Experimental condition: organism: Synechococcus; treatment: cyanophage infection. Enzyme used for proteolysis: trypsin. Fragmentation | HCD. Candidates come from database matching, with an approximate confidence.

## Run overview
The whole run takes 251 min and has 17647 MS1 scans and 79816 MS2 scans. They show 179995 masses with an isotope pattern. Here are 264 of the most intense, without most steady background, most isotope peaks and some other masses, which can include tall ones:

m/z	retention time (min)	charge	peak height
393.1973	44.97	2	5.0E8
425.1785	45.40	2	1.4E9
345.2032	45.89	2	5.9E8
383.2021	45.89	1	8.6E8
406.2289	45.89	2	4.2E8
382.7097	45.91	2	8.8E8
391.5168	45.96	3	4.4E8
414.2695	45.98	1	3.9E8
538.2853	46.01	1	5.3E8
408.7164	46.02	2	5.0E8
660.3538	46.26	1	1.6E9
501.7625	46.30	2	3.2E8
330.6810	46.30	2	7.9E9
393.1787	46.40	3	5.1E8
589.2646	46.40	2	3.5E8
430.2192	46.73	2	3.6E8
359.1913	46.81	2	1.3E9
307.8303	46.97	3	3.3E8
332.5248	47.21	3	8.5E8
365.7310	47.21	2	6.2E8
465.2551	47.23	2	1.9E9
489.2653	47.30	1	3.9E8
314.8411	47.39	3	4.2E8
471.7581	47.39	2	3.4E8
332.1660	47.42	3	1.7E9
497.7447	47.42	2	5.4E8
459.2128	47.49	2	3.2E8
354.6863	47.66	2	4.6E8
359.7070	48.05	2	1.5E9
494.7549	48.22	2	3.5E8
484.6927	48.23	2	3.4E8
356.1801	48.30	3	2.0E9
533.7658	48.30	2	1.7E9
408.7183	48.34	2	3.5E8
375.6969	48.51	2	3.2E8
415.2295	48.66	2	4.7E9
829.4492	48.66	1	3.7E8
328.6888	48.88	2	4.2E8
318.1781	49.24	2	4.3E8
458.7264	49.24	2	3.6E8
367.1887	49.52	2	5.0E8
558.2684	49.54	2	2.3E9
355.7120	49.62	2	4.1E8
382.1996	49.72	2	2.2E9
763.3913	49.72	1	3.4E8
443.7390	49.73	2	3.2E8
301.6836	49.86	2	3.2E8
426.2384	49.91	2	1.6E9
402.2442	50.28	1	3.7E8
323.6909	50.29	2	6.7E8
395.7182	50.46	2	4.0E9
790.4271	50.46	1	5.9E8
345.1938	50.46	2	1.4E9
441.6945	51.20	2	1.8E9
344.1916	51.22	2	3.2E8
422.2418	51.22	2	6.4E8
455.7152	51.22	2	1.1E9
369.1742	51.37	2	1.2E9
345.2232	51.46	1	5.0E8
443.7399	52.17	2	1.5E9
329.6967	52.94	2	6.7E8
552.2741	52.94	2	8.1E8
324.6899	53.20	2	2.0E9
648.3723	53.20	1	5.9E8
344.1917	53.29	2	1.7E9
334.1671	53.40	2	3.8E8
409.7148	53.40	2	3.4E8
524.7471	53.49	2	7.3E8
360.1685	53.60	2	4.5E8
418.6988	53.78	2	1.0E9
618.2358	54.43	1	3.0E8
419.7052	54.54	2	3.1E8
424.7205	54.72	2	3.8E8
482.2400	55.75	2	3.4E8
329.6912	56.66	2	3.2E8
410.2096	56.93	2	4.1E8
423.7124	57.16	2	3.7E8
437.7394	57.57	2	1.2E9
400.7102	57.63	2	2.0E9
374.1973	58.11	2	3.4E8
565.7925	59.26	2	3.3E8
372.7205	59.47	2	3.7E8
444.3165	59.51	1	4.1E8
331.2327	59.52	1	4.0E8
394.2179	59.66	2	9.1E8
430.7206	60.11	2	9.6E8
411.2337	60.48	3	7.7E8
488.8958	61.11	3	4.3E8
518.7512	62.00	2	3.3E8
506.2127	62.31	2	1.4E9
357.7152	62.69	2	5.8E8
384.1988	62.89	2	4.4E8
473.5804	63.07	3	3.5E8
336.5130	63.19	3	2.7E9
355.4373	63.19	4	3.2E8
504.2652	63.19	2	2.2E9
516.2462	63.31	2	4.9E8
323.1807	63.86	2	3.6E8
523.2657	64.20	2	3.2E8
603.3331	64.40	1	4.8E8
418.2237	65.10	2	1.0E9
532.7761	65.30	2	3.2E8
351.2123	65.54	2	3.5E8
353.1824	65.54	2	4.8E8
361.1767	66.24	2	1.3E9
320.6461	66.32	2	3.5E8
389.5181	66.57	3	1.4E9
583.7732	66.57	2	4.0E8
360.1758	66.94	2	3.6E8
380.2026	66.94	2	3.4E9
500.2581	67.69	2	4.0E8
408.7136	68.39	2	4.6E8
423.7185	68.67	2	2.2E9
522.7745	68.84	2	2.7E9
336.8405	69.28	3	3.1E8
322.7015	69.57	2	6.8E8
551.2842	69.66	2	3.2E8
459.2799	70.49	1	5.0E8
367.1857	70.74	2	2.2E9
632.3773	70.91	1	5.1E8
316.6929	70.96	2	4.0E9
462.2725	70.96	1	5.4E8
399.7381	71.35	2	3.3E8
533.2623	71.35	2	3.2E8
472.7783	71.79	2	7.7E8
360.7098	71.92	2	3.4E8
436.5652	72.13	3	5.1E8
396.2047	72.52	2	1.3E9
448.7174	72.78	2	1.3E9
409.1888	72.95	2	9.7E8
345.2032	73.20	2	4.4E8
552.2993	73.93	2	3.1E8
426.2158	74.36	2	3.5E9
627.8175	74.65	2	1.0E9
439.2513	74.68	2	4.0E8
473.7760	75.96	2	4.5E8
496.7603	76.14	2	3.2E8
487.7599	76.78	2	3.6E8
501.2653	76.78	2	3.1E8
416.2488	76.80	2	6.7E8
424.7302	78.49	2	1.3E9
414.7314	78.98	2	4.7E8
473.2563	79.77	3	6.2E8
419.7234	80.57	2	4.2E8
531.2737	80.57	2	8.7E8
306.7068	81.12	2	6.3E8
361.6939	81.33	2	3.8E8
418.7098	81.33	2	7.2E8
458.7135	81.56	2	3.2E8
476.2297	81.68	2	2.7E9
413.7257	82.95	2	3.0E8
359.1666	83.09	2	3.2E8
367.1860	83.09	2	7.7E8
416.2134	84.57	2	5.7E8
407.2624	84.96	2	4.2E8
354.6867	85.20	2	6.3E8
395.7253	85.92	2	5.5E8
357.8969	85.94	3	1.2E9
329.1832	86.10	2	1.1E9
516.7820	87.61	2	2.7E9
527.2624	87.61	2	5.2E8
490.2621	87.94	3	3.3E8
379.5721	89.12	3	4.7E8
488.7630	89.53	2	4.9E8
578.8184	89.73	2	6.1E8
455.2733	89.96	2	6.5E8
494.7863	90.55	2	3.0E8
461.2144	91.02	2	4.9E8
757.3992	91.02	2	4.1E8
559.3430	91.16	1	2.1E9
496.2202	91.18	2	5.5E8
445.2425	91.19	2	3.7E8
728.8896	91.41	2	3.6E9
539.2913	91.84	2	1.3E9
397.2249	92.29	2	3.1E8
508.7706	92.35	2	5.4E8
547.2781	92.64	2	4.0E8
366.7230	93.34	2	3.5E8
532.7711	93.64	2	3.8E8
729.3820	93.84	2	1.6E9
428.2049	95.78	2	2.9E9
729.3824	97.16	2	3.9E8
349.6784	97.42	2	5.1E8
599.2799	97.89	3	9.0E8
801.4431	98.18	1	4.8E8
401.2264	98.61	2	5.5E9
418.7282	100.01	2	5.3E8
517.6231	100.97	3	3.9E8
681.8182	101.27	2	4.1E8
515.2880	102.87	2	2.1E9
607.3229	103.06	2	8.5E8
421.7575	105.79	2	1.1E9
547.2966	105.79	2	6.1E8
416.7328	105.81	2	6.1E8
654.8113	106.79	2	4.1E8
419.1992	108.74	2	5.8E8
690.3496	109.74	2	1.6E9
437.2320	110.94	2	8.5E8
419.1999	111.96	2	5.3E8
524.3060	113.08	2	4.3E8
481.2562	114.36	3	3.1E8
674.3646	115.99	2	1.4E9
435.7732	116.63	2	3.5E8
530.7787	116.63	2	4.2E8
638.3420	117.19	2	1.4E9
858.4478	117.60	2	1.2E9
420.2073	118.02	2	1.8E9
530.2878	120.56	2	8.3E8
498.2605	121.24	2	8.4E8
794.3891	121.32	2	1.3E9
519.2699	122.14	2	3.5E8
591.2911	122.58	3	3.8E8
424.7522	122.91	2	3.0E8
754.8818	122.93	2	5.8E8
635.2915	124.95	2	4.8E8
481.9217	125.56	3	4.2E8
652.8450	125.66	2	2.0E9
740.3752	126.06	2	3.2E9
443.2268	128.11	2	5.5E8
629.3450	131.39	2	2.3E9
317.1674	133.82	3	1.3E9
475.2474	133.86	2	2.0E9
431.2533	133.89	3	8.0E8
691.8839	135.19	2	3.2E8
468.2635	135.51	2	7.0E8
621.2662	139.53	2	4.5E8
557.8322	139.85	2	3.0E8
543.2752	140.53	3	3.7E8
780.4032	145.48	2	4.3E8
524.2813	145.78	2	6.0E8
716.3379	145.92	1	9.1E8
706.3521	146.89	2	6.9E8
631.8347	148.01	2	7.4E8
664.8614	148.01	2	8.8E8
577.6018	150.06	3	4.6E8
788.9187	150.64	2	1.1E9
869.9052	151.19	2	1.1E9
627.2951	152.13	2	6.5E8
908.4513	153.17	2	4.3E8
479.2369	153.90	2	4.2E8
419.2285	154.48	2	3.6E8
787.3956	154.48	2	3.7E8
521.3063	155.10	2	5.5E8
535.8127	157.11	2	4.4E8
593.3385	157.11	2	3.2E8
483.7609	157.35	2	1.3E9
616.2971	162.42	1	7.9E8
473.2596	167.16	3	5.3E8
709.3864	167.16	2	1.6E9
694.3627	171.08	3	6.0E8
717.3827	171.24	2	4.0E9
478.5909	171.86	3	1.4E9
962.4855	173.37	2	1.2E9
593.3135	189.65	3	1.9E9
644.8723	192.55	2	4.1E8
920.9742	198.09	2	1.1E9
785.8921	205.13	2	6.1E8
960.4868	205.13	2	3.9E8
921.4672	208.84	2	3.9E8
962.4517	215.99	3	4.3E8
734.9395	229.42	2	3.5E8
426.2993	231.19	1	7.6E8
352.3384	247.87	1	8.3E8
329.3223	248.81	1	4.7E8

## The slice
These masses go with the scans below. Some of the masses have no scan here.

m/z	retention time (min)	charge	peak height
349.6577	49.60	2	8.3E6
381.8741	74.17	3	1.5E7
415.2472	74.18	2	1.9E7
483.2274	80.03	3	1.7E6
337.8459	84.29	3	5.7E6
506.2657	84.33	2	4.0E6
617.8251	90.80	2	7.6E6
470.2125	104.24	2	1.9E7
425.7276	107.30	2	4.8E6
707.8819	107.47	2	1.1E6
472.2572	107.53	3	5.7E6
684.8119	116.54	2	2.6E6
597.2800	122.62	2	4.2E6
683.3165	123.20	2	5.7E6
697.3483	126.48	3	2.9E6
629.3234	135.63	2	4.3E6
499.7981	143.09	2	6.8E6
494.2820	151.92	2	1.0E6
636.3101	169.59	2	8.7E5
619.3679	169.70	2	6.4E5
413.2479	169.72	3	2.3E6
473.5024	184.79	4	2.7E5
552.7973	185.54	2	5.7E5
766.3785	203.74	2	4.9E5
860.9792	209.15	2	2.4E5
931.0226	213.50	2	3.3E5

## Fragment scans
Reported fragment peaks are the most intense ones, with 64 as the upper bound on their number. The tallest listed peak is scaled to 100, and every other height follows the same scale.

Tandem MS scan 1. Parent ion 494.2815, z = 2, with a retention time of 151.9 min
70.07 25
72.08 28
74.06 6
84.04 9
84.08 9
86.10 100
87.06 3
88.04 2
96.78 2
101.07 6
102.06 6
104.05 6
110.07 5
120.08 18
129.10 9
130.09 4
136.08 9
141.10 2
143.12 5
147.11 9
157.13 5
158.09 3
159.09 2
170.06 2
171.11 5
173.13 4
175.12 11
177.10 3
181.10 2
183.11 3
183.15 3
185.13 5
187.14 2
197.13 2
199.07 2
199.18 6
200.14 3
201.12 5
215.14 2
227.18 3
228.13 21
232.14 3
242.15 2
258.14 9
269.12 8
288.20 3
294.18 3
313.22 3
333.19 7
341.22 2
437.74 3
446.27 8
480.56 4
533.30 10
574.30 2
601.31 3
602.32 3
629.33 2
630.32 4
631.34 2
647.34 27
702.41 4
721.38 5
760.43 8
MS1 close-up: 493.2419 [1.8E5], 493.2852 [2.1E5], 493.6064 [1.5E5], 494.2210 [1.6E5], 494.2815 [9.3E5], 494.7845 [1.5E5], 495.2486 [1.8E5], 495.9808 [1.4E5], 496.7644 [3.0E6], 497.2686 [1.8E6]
Sequence: GGLLNSLTGR - 99%
What each peak is: immonium T at 74.06; immonium L/I at 86.10; a2 at 87.06; int GL-CO at 143.12; y1-NH3 at 158.09; int GL at 171.11; int SL-CO at 173.13; y1 at 175.12; int SL-H2O at 183.11; int LT-CO at 187.14; int LT-H2O at 197.13; int LL-CO at 199.18; a3 at 200.14; int SL at 201.12; int LT at 215.14; int LL at 227.18; b3 at 228.13; y2 at 232.14; a4 at 313.22; y3 at 333.19; b4 at 341.22; y4 at 446.27; y5 at 533.30; y6-H2O at 629.33; y6-NH3 at 630.32; y6 at 647.34; y7 at 760.43

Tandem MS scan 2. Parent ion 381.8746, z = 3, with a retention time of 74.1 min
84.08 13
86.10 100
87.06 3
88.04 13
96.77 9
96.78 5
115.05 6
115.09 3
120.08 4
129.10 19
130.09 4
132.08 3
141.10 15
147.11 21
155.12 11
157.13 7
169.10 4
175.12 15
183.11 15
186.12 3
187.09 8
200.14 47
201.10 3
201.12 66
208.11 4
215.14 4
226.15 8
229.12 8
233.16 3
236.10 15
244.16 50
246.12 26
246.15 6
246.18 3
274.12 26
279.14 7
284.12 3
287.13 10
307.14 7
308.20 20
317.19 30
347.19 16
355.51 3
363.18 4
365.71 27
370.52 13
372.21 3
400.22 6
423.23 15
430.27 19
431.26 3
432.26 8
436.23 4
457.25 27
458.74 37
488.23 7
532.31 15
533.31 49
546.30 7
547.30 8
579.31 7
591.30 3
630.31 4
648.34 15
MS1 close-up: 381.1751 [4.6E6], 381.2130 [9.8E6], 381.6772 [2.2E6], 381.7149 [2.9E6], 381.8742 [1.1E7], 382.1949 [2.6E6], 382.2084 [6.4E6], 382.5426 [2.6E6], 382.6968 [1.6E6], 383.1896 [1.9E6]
Sequence: NIADDK[Carbamidomethyl]IAAR - 70%
What each peak is: immonium L/I at 86.10; a1 at 87.06; immonium D at 88.04; y1 at 175.12; a2 at 200.14; y2 at 246.15; y5++ at 308.20; y3 at 317.19; y6++ at 365.71; y7++ at 423.23; y4 at 430.27; y8++ at 458.74

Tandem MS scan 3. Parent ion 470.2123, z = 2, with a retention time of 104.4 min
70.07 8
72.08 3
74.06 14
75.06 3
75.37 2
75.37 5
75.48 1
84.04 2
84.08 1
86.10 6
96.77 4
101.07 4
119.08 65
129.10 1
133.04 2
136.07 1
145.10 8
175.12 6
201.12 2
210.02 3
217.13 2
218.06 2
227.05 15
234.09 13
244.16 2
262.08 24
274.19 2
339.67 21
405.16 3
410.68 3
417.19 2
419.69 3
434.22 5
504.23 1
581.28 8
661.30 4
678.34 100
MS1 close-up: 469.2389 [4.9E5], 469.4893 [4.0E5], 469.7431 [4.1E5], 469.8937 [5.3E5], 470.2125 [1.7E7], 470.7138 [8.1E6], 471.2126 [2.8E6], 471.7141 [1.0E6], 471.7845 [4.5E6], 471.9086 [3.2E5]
Sequence: TC[Carbamidomethyl]PFC[Carbamidomethyl]VR - 99%
What each peak is: immonium P at 70.07; immonium V at 72.08; a1 at 74.06; immonium C(cam) at 133.04; y1 at 175.12; a2 at 234.09; b2 at 262.08; y2 at 274.19; y5++ at 339.67; int C[Carbamidomethyl]PF at 405.16; y3-NH3 at 417.19; y6++ at 419.69; y3 at 434.22; int PFC[Carbamidomethyl]V at 504.23; y4 at 581.28; y5-NH3 at 661.30; y5 at 678.34

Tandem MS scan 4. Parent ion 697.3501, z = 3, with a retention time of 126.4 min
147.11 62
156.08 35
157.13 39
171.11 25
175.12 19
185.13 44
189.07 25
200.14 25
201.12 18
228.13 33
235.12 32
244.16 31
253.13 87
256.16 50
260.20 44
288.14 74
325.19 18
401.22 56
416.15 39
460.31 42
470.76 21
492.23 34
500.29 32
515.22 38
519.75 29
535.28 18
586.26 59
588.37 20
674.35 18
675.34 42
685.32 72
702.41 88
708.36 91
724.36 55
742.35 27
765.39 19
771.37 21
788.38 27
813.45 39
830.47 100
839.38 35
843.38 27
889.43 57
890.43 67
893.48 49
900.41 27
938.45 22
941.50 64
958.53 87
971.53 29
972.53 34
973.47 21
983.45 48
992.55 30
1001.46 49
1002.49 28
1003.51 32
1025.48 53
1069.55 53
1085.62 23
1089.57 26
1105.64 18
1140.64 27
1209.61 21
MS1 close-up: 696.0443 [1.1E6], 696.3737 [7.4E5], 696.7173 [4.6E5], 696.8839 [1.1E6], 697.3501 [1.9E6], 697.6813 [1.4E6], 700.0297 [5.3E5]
Sequence: YDHVAVGTGTMQQNQSLIK - 99%
What each peak is: y1 at 147.11; int AVG at 228.13; y2 at 260.20; b3 at 416.15; y4 at 460.31; y8-H2O++ at 470.76; b10-H2O++ at 492.23; b4 at 515.22; b5 at 586.26; y5 at 588.37; b6 at 685.32; y6 at 702.41; b7 at 742.35; y7-NH3 at 813.45; y7 at 830.47; b9 at 900.41; y8-NH3 at 941.50; y8 at 958.53; a10 at 973.47; b10-H2O at 983.45; b10 at 1001.46; y9 at 1089.57

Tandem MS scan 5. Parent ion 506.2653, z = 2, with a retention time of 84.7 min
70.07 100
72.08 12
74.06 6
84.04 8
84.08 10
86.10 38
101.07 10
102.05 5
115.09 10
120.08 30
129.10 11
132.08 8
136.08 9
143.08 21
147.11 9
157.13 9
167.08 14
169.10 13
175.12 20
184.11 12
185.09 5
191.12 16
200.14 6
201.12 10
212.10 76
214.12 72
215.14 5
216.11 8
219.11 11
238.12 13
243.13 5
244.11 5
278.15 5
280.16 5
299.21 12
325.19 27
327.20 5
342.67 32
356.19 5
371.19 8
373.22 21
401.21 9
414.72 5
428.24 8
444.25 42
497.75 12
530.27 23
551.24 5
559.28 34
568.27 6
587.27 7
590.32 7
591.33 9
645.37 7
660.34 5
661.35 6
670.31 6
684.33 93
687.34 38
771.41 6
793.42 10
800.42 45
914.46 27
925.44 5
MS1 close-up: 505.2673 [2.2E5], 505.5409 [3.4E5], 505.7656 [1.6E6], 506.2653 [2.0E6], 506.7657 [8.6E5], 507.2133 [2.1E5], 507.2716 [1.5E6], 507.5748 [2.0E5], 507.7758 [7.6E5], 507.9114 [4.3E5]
Sequence: PNLQDAPTR - 99%
What each peak is: immonium P at 70.07; immonium T at 74.06; immonium Q-NH3 at 84.04; immonium L/I at 86.10; immonium Q at 101.07; int AP at 169.10; y1 at 175.12; a2 at 184.11; b2 at 212.10; y4-NH3++ at 214.12; b3 at 325.19; y3-NH3 at 356.19; y3 at 373.22; y4 at 444.25; precursor-NH3++ at 497.75; b5-NH3 at 551.24; y5 at 559.28; b5 at 568.27; y6-NH3 at 670.31; y6 at 687.34; y7 at 800.42; y8 at 914.46

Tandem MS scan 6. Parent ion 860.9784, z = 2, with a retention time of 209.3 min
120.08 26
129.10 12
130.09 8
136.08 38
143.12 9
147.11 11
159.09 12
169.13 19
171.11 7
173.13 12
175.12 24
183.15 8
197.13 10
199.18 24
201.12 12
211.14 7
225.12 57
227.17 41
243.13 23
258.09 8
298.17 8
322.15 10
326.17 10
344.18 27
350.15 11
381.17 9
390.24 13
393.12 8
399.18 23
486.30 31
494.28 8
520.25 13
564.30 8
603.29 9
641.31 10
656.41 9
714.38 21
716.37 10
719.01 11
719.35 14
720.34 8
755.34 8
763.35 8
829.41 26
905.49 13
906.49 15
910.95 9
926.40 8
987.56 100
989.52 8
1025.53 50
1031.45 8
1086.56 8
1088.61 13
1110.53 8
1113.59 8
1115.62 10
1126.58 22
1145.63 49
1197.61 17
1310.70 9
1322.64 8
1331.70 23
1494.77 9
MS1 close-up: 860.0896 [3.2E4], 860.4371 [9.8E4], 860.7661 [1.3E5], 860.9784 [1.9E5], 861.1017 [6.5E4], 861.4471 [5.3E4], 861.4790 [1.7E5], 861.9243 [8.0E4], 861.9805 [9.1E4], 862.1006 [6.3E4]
Sequence: ILYWGTPAYAVPTLR - 90%
What each peak is: immonium Y at 136.08; immonium W at 159.09; y1 at 175.12; a2 at 199.18; b2 at 227.17; int VPT at 298.17; b3 at 390.24; y4 at 486.30; y9++ at 494.28; y6 at 656.41; b6-H2O at 716.37; y9 at 987.56; y10 at 1088.61; y11 at 1145.63; y12 at 1331.70; y13 at 1494.77

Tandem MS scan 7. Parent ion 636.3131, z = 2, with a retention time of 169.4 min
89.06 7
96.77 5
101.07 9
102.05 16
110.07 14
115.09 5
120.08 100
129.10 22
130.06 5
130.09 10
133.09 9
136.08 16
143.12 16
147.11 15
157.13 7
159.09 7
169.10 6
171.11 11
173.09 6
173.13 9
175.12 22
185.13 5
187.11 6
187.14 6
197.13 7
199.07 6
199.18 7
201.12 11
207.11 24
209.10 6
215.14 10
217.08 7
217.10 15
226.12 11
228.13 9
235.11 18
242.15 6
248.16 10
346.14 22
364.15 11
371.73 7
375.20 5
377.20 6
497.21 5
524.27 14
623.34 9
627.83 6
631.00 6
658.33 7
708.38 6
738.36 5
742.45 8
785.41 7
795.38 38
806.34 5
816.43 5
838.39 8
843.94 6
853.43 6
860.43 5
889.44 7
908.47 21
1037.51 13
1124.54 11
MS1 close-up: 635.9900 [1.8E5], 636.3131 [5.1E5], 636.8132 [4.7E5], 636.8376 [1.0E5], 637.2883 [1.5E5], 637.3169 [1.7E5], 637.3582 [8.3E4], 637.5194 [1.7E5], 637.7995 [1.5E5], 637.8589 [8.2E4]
Sequence: FSELGDVFETK - 99%
What each peak is: immonium E at 102.05; immonium F at 120.08; y1-H2O at 129.10; y1-NH3 at 130.09; int LG-CO at 143.12; y1 at 147.11; int LG at 171.11; a2 at 207.11; b2-H2O at 217.10; b2 at 235.11; y2 at 248.16; b3-H2O at 346.14; b3 at 364.15; y3 at 377.20; y4 at 524.27; y5 at 623.34; y6 at 738.36; y7 at 795.38; y8 at 908.47; y9 at 1037.51; y10 at 1124.54

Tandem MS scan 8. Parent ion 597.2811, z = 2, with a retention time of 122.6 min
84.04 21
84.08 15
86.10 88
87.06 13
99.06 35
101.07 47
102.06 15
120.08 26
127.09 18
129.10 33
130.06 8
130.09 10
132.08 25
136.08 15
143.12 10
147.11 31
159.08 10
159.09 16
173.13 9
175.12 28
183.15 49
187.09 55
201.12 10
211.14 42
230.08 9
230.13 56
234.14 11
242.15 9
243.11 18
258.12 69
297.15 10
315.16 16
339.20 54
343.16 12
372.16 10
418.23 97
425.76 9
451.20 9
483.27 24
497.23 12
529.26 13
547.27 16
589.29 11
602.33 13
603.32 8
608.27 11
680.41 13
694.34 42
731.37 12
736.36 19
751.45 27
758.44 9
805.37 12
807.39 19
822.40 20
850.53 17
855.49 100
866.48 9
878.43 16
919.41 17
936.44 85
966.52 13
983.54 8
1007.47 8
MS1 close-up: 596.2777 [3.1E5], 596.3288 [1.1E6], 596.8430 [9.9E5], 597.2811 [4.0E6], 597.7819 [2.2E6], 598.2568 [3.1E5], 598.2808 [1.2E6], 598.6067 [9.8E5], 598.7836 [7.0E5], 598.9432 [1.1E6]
Sequence: AWNQFEPSSK - 99%
What each peak is: immonium E-H2O at 84.04; immonium K-NH3 at 84.08; immonium N at 87.06; immonium Q at 101.07; immonium E at 102.06; immonium F at 120.08; y1-H2O at 129.10; y1-NH3 at 130.09; y1 at 147.11; immonium W at 159.09; a2 at 230.13; y2 at 234.14; b2 at 258.12; b3 at 372.16; y4 at 418.23; y5-H2O at 529.26; y5 at 547.27; y6 at 694.34; y7-NH3 at 805.37; y7 at 822.40; y8-NH3 at 919.41; y8 at 936.44

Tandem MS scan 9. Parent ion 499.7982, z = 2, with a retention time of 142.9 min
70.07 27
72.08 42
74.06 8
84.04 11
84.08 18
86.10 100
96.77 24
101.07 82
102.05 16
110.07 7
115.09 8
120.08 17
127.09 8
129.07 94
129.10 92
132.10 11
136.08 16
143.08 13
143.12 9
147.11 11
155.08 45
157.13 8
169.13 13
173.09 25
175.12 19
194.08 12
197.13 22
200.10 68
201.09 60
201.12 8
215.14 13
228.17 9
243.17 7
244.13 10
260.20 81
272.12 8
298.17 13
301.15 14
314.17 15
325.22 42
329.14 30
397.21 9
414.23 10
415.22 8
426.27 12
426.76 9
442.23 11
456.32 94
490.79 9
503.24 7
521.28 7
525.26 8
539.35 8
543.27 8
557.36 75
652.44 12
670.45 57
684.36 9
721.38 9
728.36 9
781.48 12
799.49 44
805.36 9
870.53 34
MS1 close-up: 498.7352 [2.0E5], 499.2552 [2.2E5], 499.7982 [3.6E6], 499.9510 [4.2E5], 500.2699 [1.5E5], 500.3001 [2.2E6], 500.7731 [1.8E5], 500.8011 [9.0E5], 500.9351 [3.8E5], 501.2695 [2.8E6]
Sequence: GAAELTPVKL - 99%
What each peak is: immonium P at 70.07; immonium V at 72.08; immonium T at 74.06; immonium E-H2O at 84.04; immonium K-NH3 at 84.08; immonium L/I at 86.10; a2 at 101.07; immonium E at 102.05; int AA-CO at 115.09; b2 at 129.07; y1 at 132.10; int AA at 143.08; int PV-CO at 169.13; int AE-CO at 173.09; int PV at 197.13; b3 at 200.10; int AE at 201.09; int LT at 215.14; int VK at 228.17; y2-NH3 at 243.17; y2 at 260.20; int AAE at 272.12; int TPV at 298.17; a4 at 301.15; int AEL at 314.17; int PVK at 325.22; b4 at 329.14; a5 at 414.23; int AELT at 415.22; int TPVK at 426.27; y8-H2O++ at 426.76; b5 at 442.23; y4 at 456.32; precursor-H2O++ at 490.79; b6-H2O at 525.26; y5-H2O at 539.35; b6 at 543.27; y5 at 557.36; y6-H2O at 652.44; y6 at 670.45; b8-H2O at 721.38; y7-H2O at 781.48; y7 at 799.49; y8 at 870.53

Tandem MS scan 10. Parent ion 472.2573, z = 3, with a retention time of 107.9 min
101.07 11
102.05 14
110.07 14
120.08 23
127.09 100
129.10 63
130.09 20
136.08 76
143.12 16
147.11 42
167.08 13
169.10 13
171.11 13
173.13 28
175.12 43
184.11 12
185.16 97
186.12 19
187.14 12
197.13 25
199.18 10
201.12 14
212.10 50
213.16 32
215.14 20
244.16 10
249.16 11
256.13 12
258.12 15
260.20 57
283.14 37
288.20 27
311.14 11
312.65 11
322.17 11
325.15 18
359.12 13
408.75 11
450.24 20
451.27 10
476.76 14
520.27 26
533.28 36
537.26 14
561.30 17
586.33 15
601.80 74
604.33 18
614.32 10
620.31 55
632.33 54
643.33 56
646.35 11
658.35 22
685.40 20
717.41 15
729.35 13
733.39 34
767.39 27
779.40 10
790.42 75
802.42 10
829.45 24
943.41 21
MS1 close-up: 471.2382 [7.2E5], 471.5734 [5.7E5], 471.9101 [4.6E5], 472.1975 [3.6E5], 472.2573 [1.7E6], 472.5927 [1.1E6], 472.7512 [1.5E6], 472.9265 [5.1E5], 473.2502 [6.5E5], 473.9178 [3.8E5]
Sequence: VLYSK[Carbamidomethyl]YAGTDIK - 90%
What each peak is: y1-H2O at 129.10; y1-NH3 at 130.09; immonium Y at 136.08; y1 at 147.11; a2 at 185.16; b2 at 213.16; y2 at 260.20; y8++ at 476.76; y9++ at 520.27; y10++ at 601.80; y6 at 604.33; y11++ at 658.35; y7 at 767.39

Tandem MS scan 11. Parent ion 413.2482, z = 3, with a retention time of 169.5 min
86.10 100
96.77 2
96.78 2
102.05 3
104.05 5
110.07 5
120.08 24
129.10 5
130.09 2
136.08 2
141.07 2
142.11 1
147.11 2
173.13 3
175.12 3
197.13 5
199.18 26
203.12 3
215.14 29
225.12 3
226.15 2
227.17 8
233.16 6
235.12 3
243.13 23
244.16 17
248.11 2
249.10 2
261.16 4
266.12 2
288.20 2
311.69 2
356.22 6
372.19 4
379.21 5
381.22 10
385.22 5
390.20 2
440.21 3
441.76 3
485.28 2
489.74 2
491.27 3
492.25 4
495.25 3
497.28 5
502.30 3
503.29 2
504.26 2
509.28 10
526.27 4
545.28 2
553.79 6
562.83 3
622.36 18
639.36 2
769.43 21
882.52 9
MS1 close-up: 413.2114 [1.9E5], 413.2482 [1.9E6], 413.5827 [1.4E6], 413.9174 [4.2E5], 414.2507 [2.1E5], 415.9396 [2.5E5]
Sequence: ILELFLQHPK - 99%
What each peak is: immonium L/I at 86.10; immonium E at 102.05; immonium H at 110.07; immonium F at 120.08; y1-H2O at 129.10; y1-NH3 at 130.09; y1 at 147.11; a2 at 199.18; int LE-CO at 215.14; int LE-H2O at 225.12; y2-H2O at 226.15; b2 at 227.17; int LF-CO at 233.16; int HP at 235.12; int LE at 243.13; y2 at 244.16; int LF at 261.16; int QH at 266.12; y5++ at 311.69; b3 at 356.22; int ELF-H2O at 372.19; int LQH at 379.21; y3 at 381.22; y6++ at 385.22; int ELF at 390.20; y7++ at 441.76; y4-H2O at 491.27; y4-NH3 at 492.25; y8-H2O++ at 497.28; y4 at 509.28; int FLQH at 526.27; y9++ at 562.83; y5 at 622.36; y6 at 769.43; y7 at 882.52

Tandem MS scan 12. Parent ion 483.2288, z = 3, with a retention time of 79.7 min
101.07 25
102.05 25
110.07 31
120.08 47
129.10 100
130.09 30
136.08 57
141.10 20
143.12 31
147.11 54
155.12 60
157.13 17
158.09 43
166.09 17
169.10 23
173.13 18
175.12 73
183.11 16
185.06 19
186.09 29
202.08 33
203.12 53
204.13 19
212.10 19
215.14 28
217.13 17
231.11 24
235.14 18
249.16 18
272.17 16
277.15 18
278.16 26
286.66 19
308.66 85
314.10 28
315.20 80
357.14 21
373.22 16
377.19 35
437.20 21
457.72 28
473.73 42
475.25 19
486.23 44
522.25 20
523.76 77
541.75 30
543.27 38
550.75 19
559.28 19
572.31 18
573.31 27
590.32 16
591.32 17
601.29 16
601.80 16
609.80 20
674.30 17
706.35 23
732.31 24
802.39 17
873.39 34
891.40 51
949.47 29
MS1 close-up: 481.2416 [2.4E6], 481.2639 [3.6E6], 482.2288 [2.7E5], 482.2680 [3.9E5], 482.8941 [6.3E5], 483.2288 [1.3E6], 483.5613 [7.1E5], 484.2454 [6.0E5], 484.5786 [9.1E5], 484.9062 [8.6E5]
Sequence: SNEAPFKEDDPAK - 99%
What each peak is: immonium E at 102.05; immonium F at 120.08; y1-H2O at 129.10; y1-NH3 at 130.09; y1 at 147.11; b2-NH3 at 185.06; b2 at 202.08; b3-NH3 at 314.10; y3 at 315.20; int PFK at 373.22; y9++ at 523.76; y10++ at 559.28; y6 at 674.30; int PFKEDD at 732.31; y7 at 802.39

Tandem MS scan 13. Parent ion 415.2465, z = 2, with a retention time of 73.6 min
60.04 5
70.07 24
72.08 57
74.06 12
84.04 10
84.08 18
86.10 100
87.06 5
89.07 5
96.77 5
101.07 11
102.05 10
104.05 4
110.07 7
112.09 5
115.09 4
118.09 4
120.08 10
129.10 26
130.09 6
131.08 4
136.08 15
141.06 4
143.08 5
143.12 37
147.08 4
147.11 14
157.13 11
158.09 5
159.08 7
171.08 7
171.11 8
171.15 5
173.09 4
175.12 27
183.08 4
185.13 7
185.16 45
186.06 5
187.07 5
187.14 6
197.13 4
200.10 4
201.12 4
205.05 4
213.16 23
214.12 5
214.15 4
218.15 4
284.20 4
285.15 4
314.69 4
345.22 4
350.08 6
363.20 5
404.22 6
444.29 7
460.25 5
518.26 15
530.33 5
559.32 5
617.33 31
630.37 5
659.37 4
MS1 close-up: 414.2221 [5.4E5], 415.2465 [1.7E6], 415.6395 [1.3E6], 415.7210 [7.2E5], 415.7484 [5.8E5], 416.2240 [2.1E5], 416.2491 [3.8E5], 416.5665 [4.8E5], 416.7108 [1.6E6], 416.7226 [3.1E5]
Sequence: LVVNATGR - 95%
What each peak is: immonium V at 72.08; immonium T at 74.06; immonium L/I at 86.10; immonium N at 87.06; immonium R-NH3 at 112.09; int TG-CO at 131.08; int TG-H2O at 141.06; y1-NH3 at 158.09; int TG at 159.08; int AT at 173.09; y1 at 175.12; a2 at 185.16; b2 at 213.16; int VN at 214.12; int VNA at 285.15; y4 at 404.22; y5 at 518.26; y6 at 617.33

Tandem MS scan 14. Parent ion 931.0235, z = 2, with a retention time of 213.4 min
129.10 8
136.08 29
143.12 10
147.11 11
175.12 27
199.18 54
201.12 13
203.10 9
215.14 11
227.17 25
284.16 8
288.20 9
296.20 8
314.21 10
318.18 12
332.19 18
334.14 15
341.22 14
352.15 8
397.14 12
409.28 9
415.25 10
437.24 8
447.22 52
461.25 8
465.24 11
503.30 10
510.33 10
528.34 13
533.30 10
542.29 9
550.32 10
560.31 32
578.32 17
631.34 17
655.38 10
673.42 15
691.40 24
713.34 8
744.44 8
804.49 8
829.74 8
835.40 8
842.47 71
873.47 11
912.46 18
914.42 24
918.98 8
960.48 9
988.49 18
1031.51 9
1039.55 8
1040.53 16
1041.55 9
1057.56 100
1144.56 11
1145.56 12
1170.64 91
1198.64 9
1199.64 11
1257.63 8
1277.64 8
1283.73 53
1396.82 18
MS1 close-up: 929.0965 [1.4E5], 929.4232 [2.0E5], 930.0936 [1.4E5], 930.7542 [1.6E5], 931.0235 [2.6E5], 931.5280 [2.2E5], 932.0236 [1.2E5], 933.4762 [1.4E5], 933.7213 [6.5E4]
Sequence: YTSLLLLQSPELSQIR - 99%
What each peak is: immonium Y at 136.08; y1 at 175.12; int LL-CO at 199.18; int SL at 201.12; int LL at 227.17; y2 at 288.20; int SLL-H2O at 296.20; int SLL at 314.21; b3-H2O at 334.14; b3 at 352.15; int TSLL at 415.25; a4 at 437.24; b4-H2O at 447.22; b4 at 465.24; y4 at 503.30; a5 at 550.32; b5-H2O at 560.31; b5 at 578.32; b6 at 691.40; b7 at 804.49; y7 at 842.47; y9-H2O at 1039.55; y9-NH3 at 1040.53; y9 at 1057.56; y10 at 1170.64; y11 at 1283.73; y12 at 1396.82

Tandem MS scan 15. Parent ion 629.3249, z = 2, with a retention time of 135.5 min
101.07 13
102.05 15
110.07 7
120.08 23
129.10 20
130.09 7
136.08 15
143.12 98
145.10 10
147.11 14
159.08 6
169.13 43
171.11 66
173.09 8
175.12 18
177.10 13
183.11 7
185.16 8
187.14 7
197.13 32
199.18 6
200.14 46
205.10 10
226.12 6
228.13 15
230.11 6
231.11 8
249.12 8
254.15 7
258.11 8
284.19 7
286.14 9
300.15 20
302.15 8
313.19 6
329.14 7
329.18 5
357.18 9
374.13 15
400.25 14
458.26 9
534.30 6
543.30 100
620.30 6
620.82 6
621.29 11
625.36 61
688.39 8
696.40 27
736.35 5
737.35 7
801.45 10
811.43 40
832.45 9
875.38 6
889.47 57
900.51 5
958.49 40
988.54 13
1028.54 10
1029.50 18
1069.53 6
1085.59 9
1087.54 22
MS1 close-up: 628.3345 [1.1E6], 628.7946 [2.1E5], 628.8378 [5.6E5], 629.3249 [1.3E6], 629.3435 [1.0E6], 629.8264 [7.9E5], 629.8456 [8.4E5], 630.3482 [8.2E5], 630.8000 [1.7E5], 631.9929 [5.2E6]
Sequence: GIEFDAPQGPVK - 99%
What each peak is: immonium Q at 101.07; immonium E at 102.05; immonium F at 120.08; y1-H2O at 129.10; y1-NH3 at 130.09; a2 at 143.12; y1 at 147.11; b2 at 171.11; int GPV at 254.15; b3 at 300.15; y6++ at 313.19; y4 at 400.25; y6 at 625.36; y7 at 696.40; y8 at 811.43; y9 at 958.49; y10-H2O at 1069.53; y10 at 1087.54

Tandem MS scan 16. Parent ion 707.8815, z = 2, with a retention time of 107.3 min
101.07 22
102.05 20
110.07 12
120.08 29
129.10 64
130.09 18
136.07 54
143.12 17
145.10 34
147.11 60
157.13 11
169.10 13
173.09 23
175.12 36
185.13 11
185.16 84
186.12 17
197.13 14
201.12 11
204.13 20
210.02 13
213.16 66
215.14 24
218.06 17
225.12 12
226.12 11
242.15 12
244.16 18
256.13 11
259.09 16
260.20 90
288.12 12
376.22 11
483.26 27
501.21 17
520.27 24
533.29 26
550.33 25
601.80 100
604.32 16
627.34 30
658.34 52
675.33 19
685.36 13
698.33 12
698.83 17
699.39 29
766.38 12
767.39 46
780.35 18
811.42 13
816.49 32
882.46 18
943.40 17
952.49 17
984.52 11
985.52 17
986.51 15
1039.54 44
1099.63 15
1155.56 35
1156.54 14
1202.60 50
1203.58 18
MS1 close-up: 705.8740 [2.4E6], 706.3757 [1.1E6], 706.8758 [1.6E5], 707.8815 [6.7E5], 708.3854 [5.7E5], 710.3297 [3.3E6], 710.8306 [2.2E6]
Same neutral mass as scan 10, in a different charge state. Recurring here: that scan's b2, y1, y2, y6, y7, y9++, y10++ and y11++.
Sequence: VLYSK[Carbamidomethyl]YAGTDIK - 75%
What each peak is: y1-H2O at 129.10; y1-NH3 at 130.09; immonium Y at 136.07; y1 at 147.11; a2 at 185.16; b2 at 213.16; y2 at 260.20; b3 at 376.22; y9++ at 520.27; y5 at 533.29; y10++ at 601.80; y6 at 604.32; y11++ at 658.34; y7 at 767.39; b6 at 811.42; b7 at 882.46; y8 at 952.49; y9 at 1039.54; b10 at 1155.56; y10 at 1202.60

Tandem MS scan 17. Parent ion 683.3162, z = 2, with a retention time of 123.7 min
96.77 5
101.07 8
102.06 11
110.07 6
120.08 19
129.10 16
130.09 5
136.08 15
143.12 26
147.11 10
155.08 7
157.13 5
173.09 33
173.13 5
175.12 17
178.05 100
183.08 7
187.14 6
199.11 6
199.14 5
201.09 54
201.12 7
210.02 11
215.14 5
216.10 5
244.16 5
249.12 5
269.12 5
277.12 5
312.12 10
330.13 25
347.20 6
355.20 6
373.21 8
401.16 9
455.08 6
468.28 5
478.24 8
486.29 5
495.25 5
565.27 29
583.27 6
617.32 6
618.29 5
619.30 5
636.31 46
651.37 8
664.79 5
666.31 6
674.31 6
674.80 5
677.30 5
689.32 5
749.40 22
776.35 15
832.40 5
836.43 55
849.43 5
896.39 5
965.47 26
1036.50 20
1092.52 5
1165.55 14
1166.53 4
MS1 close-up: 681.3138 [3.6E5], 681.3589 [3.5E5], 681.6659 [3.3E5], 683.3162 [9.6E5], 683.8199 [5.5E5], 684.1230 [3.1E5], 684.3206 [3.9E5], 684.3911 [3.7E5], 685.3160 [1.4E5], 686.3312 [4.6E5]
Sequence: AEEAESLASMTAR - 99%
What each peak is: immonium E at 102.06; a2 at 173.09; int SL-CO at 173.13; y1 at 175.12; b2-H2O at 183.08; b2 at 201.09; int SL at 201.12; b3-H2O at 312.12; b3 at 330.13; y3 at 347.20; b4 at 401.16; y4 at 478.24; y5 at 565.27; y6 at 636.31; precursor-H2O++ at 674.31; precursor-NH3++ at 674.80; y7 at 749.40; y8 at 836.43; y9 at 965.47; y10 at 1036.50; y11 at 1165.55

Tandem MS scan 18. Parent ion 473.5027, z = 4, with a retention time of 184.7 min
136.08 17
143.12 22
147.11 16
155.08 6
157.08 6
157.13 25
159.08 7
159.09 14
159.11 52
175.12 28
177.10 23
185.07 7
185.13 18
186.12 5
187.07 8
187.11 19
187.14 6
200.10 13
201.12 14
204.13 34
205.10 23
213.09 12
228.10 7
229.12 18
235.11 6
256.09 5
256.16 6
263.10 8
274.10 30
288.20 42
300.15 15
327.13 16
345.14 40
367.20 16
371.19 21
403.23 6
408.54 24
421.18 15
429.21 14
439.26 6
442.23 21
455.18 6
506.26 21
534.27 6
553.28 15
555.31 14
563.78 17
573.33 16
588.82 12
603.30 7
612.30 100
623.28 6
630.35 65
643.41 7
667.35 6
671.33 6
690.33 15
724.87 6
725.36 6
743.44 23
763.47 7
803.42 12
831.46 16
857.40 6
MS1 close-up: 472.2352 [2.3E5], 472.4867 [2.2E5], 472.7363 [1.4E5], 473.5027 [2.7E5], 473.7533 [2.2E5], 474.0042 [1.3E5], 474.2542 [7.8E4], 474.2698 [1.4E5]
Sequence: LDALAALPDAHLHWYGK - 99%
What each peak is: immonium Y at 136.08; y1 at 147.11; immonium W at 159.09; y2-H2O at 186.12; y2-NH3 at 187.11; a2 at 201.12; y2 at 204.13; b2 at 229.12; int ALA at 256.16; b3 at 300.15; y3 at 367.20; int DALA at 371.19; y10+++ at 408.54; int PDAH at 421.18; y8++ at 506.26; int PDAHL at 534.27; y4 at 553.28; b6 at 555.31; y9++ at 563.78; y10-H2O++ at 603.30; y10++ at 612.30; y5 at 690.33; y6 at 803.42

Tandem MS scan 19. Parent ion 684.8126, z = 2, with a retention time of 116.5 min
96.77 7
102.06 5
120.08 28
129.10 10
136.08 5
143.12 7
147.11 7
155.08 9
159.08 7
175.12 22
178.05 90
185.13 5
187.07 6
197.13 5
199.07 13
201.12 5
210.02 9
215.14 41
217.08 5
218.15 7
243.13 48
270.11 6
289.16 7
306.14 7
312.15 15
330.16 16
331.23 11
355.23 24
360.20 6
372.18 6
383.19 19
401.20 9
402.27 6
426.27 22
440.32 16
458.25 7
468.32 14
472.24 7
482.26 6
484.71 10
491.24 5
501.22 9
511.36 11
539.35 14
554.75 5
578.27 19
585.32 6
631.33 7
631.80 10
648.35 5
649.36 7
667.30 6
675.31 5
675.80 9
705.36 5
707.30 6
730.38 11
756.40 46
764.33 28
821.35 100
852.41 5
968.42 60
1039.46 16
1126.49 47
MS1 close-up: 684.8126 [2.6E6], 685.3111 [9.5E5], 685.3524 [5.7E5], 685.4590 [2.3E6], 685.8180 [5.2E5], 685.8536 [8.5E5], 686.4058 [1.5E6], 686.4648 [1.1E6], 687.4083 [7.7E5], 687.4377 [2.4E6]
Sequence: LESAFGGESMANR - 99%
What each peak is: immonium E at 102.06; immonium F at 120.08; int SA at 159.08; y1 at 175.12; int GE at 187.07; int ES-H2O at 199.07; a2 at 215.14; int ES at 217.08; b2 at 243.13; y2 at 289.16; int SAF at 306.14; b3-H2O at 312.15; b3 at 330.16; y3 at 360.20; b4-H2O at 383.19; b4 at 401.20; y9++ at 484.71; y4 at 491.24; y11-H2O++ at 554.75; y5 at 578.27; precursor-H2O++ at 675.80; y7 at 764.33; y8 at 821.35; y9 at 968.42; y10 at 1039.46; y11 at 1126.49

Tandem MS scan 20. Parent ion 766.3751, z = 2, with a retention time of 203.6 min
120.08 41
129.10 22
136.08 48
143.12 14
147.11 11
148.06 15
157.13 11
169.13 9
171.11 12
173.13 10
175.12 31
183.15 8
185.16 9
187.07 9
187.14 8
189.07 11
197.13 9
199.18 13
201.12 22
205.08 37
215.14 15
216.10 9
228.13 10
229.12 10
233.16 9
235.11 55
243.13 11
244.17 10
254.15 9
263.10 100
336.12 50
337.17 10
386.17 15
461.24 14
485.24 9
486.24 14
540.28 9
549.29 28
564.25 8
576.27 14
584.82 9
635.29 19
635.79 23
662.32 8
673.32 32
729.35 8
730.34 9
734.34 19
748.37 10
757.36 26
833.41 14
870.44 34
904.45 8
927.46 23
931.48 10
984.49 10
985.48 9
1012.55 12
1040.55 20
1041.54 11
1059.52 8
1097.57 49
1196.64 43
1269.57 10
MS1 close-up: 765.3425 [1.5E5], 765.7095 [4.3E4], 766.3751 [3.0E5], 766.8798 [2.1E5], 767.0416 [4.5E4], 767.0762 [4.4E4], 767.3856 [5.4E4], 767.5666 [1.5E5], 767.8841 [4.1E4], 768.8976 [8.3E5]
Sequence: SQSHFGLIGLGVMGE - 90%
What each peak is: immonium F at 120.08; y1 at 148.06; y2-H2O at 187.07; y2 at 205.08; b2 at 216.10; int GLG at 228.13; y3 at 336.12; b11-H2O++ at 540.28; b11++ at 549.29; y7 at 662.32; b7 at 757.36; b8 at 870.44; b9 at 927.46; a10 at 1012.55; b10 at 1040.55; b11 at 1097.57; b12 at 1196.64

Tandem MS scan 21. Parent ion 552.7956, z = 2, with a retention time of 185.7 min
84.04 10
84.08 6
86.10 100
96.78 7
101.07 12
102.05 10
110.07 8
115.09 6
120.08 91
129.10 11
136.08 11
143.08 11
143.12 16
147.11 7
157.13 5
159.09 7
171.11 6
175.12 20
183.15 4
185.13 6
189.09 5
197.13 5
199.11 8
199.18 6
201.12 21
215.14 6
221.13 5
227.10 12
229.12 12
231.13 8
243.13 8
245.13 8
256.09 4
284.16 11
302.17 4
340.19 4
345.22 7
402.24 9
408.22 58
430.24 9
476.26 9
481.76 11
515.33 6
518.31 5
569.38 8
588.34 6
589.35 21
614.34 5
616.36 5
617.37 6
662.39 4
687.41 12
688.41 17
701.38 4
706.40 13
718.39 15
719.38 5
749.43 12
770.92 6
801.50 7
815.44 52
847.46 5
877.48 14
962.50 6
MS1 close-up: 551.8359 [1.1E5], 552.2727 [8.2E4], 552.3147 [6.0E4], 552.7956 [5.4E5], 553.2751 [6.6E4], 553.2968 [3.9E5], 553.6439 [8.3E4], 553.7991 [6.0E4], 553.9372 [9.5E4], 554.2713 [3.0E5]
Sequence: AAFPELMLGR - 99%
What each peak is: immonium E-H2O at 84.04; immonium L/I at 86.10; immonium E at 102.05; a2 at 115.09; immonium F at 120.08; b2 at 143.08; int LG-CO at 143.12; int LG at 171.11; y1 at 175.12; int PE-CO at 199.11; int EL-CO at 215.14; int PE at 227.10; int EL at 243.13; int FP at 245.13; int PEL at 340.19; y3 at 345.22; y7++ at 408.22; y4 at 476.26; y8++ at 481.76; y5 at 589.35; y6 at 718.39; y7 at 815.44; y8 at 962.50

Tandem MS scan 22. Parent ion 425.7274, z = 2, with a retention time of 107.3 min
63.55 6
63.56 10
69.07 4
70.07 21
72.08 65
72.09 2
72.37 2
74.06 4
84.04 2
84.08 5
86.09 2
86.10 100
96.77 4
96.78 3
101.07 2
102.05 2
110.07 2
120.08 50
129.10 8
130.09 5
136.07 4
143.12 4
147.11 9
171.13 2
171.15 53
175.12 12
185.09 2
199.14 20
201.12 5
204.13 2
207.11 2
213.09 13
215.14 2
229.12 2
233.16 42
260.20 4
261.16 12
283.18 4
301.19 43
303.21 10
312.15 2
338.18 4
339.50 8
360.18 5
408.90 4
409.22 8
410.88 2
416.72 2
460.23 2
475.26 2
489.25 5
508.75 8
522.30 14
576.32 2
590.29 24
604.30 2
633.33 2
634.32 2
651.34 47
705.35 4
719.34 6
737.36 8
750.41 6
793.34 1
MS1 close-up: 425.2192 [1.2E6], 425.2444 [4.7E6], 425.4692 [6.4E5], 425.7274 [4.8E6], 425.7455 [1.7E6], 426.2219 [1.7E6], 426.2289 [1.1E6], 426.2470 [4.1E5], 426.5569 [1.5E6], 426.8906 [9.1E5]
Sequence: IFTGMPGK - 99%
What each peak is: immonium P at 70.07; immonium T at 74.06; immonium K-NH3 at 84.08; immonium L/I at 86.10; immonium F at 120.08; y1-H2O at 129.10; y1-NH3 at 130.09; y1 at 147.11; y2 at 204.13; a2 at 233.16; b2 at 261.16; y3-H2O at 283.18; y3 at 301.19; y7-H2O++ at 360.18; precursor-H2O++ at 416.72; y5 at 489.25; y6 at 590.29; y7-H2O at 719.34; y7 at 737.36

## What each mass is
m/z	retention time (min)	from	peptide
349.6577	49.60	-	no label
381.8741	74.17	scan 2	NIADDK[Carbamidomethyl]IAAR (uncertain)
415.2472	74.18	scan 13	LVVNATGR
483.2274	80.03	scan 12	SNEAPFKEDDPAK
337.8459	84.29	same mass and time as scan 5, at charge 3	PNLQDAPTR
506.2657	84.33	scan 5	PNLQDAPTR
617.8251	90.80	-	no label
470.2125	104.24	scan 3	TC[Carbamidomethyl]PFC[Carbamidomethyl]VR
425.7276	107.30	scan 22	IFTGMPGK
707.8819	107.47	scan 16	VLYSK[Carbamidomethyl]YAGTDIK (uncertain)
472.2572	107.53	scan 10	VLYSK[Carbamidomethyl]YAGTDIK
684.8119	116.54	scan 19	LESAFGGESMANR
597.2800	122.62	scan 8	AWNQFEPSSK
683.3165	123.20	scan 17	AEEAESLASMTAR
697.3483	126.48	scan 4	YDHVAVGTGTMQQNQSLIK
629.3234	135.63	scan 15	GIEFDAPQGPVK
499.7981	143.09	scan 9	GAAELTPVKL
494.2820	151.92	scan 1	GGLLNSLTGR
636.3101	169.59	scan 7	FSELGDVFETK
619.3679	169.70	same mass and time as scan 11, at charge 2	ILELFLQHPK
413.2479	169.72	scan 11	ILELFLQHPK
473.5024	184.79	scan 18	LDALAALPDAHLHWYGK
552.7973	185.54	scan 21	AAFPELMLGR
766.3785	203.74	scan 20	SQSHFGLIGLGVMGE
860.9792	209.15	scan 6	ILYWGTPAYAVPTLR
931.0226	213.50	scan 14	YTSLLLLQSPELSQIR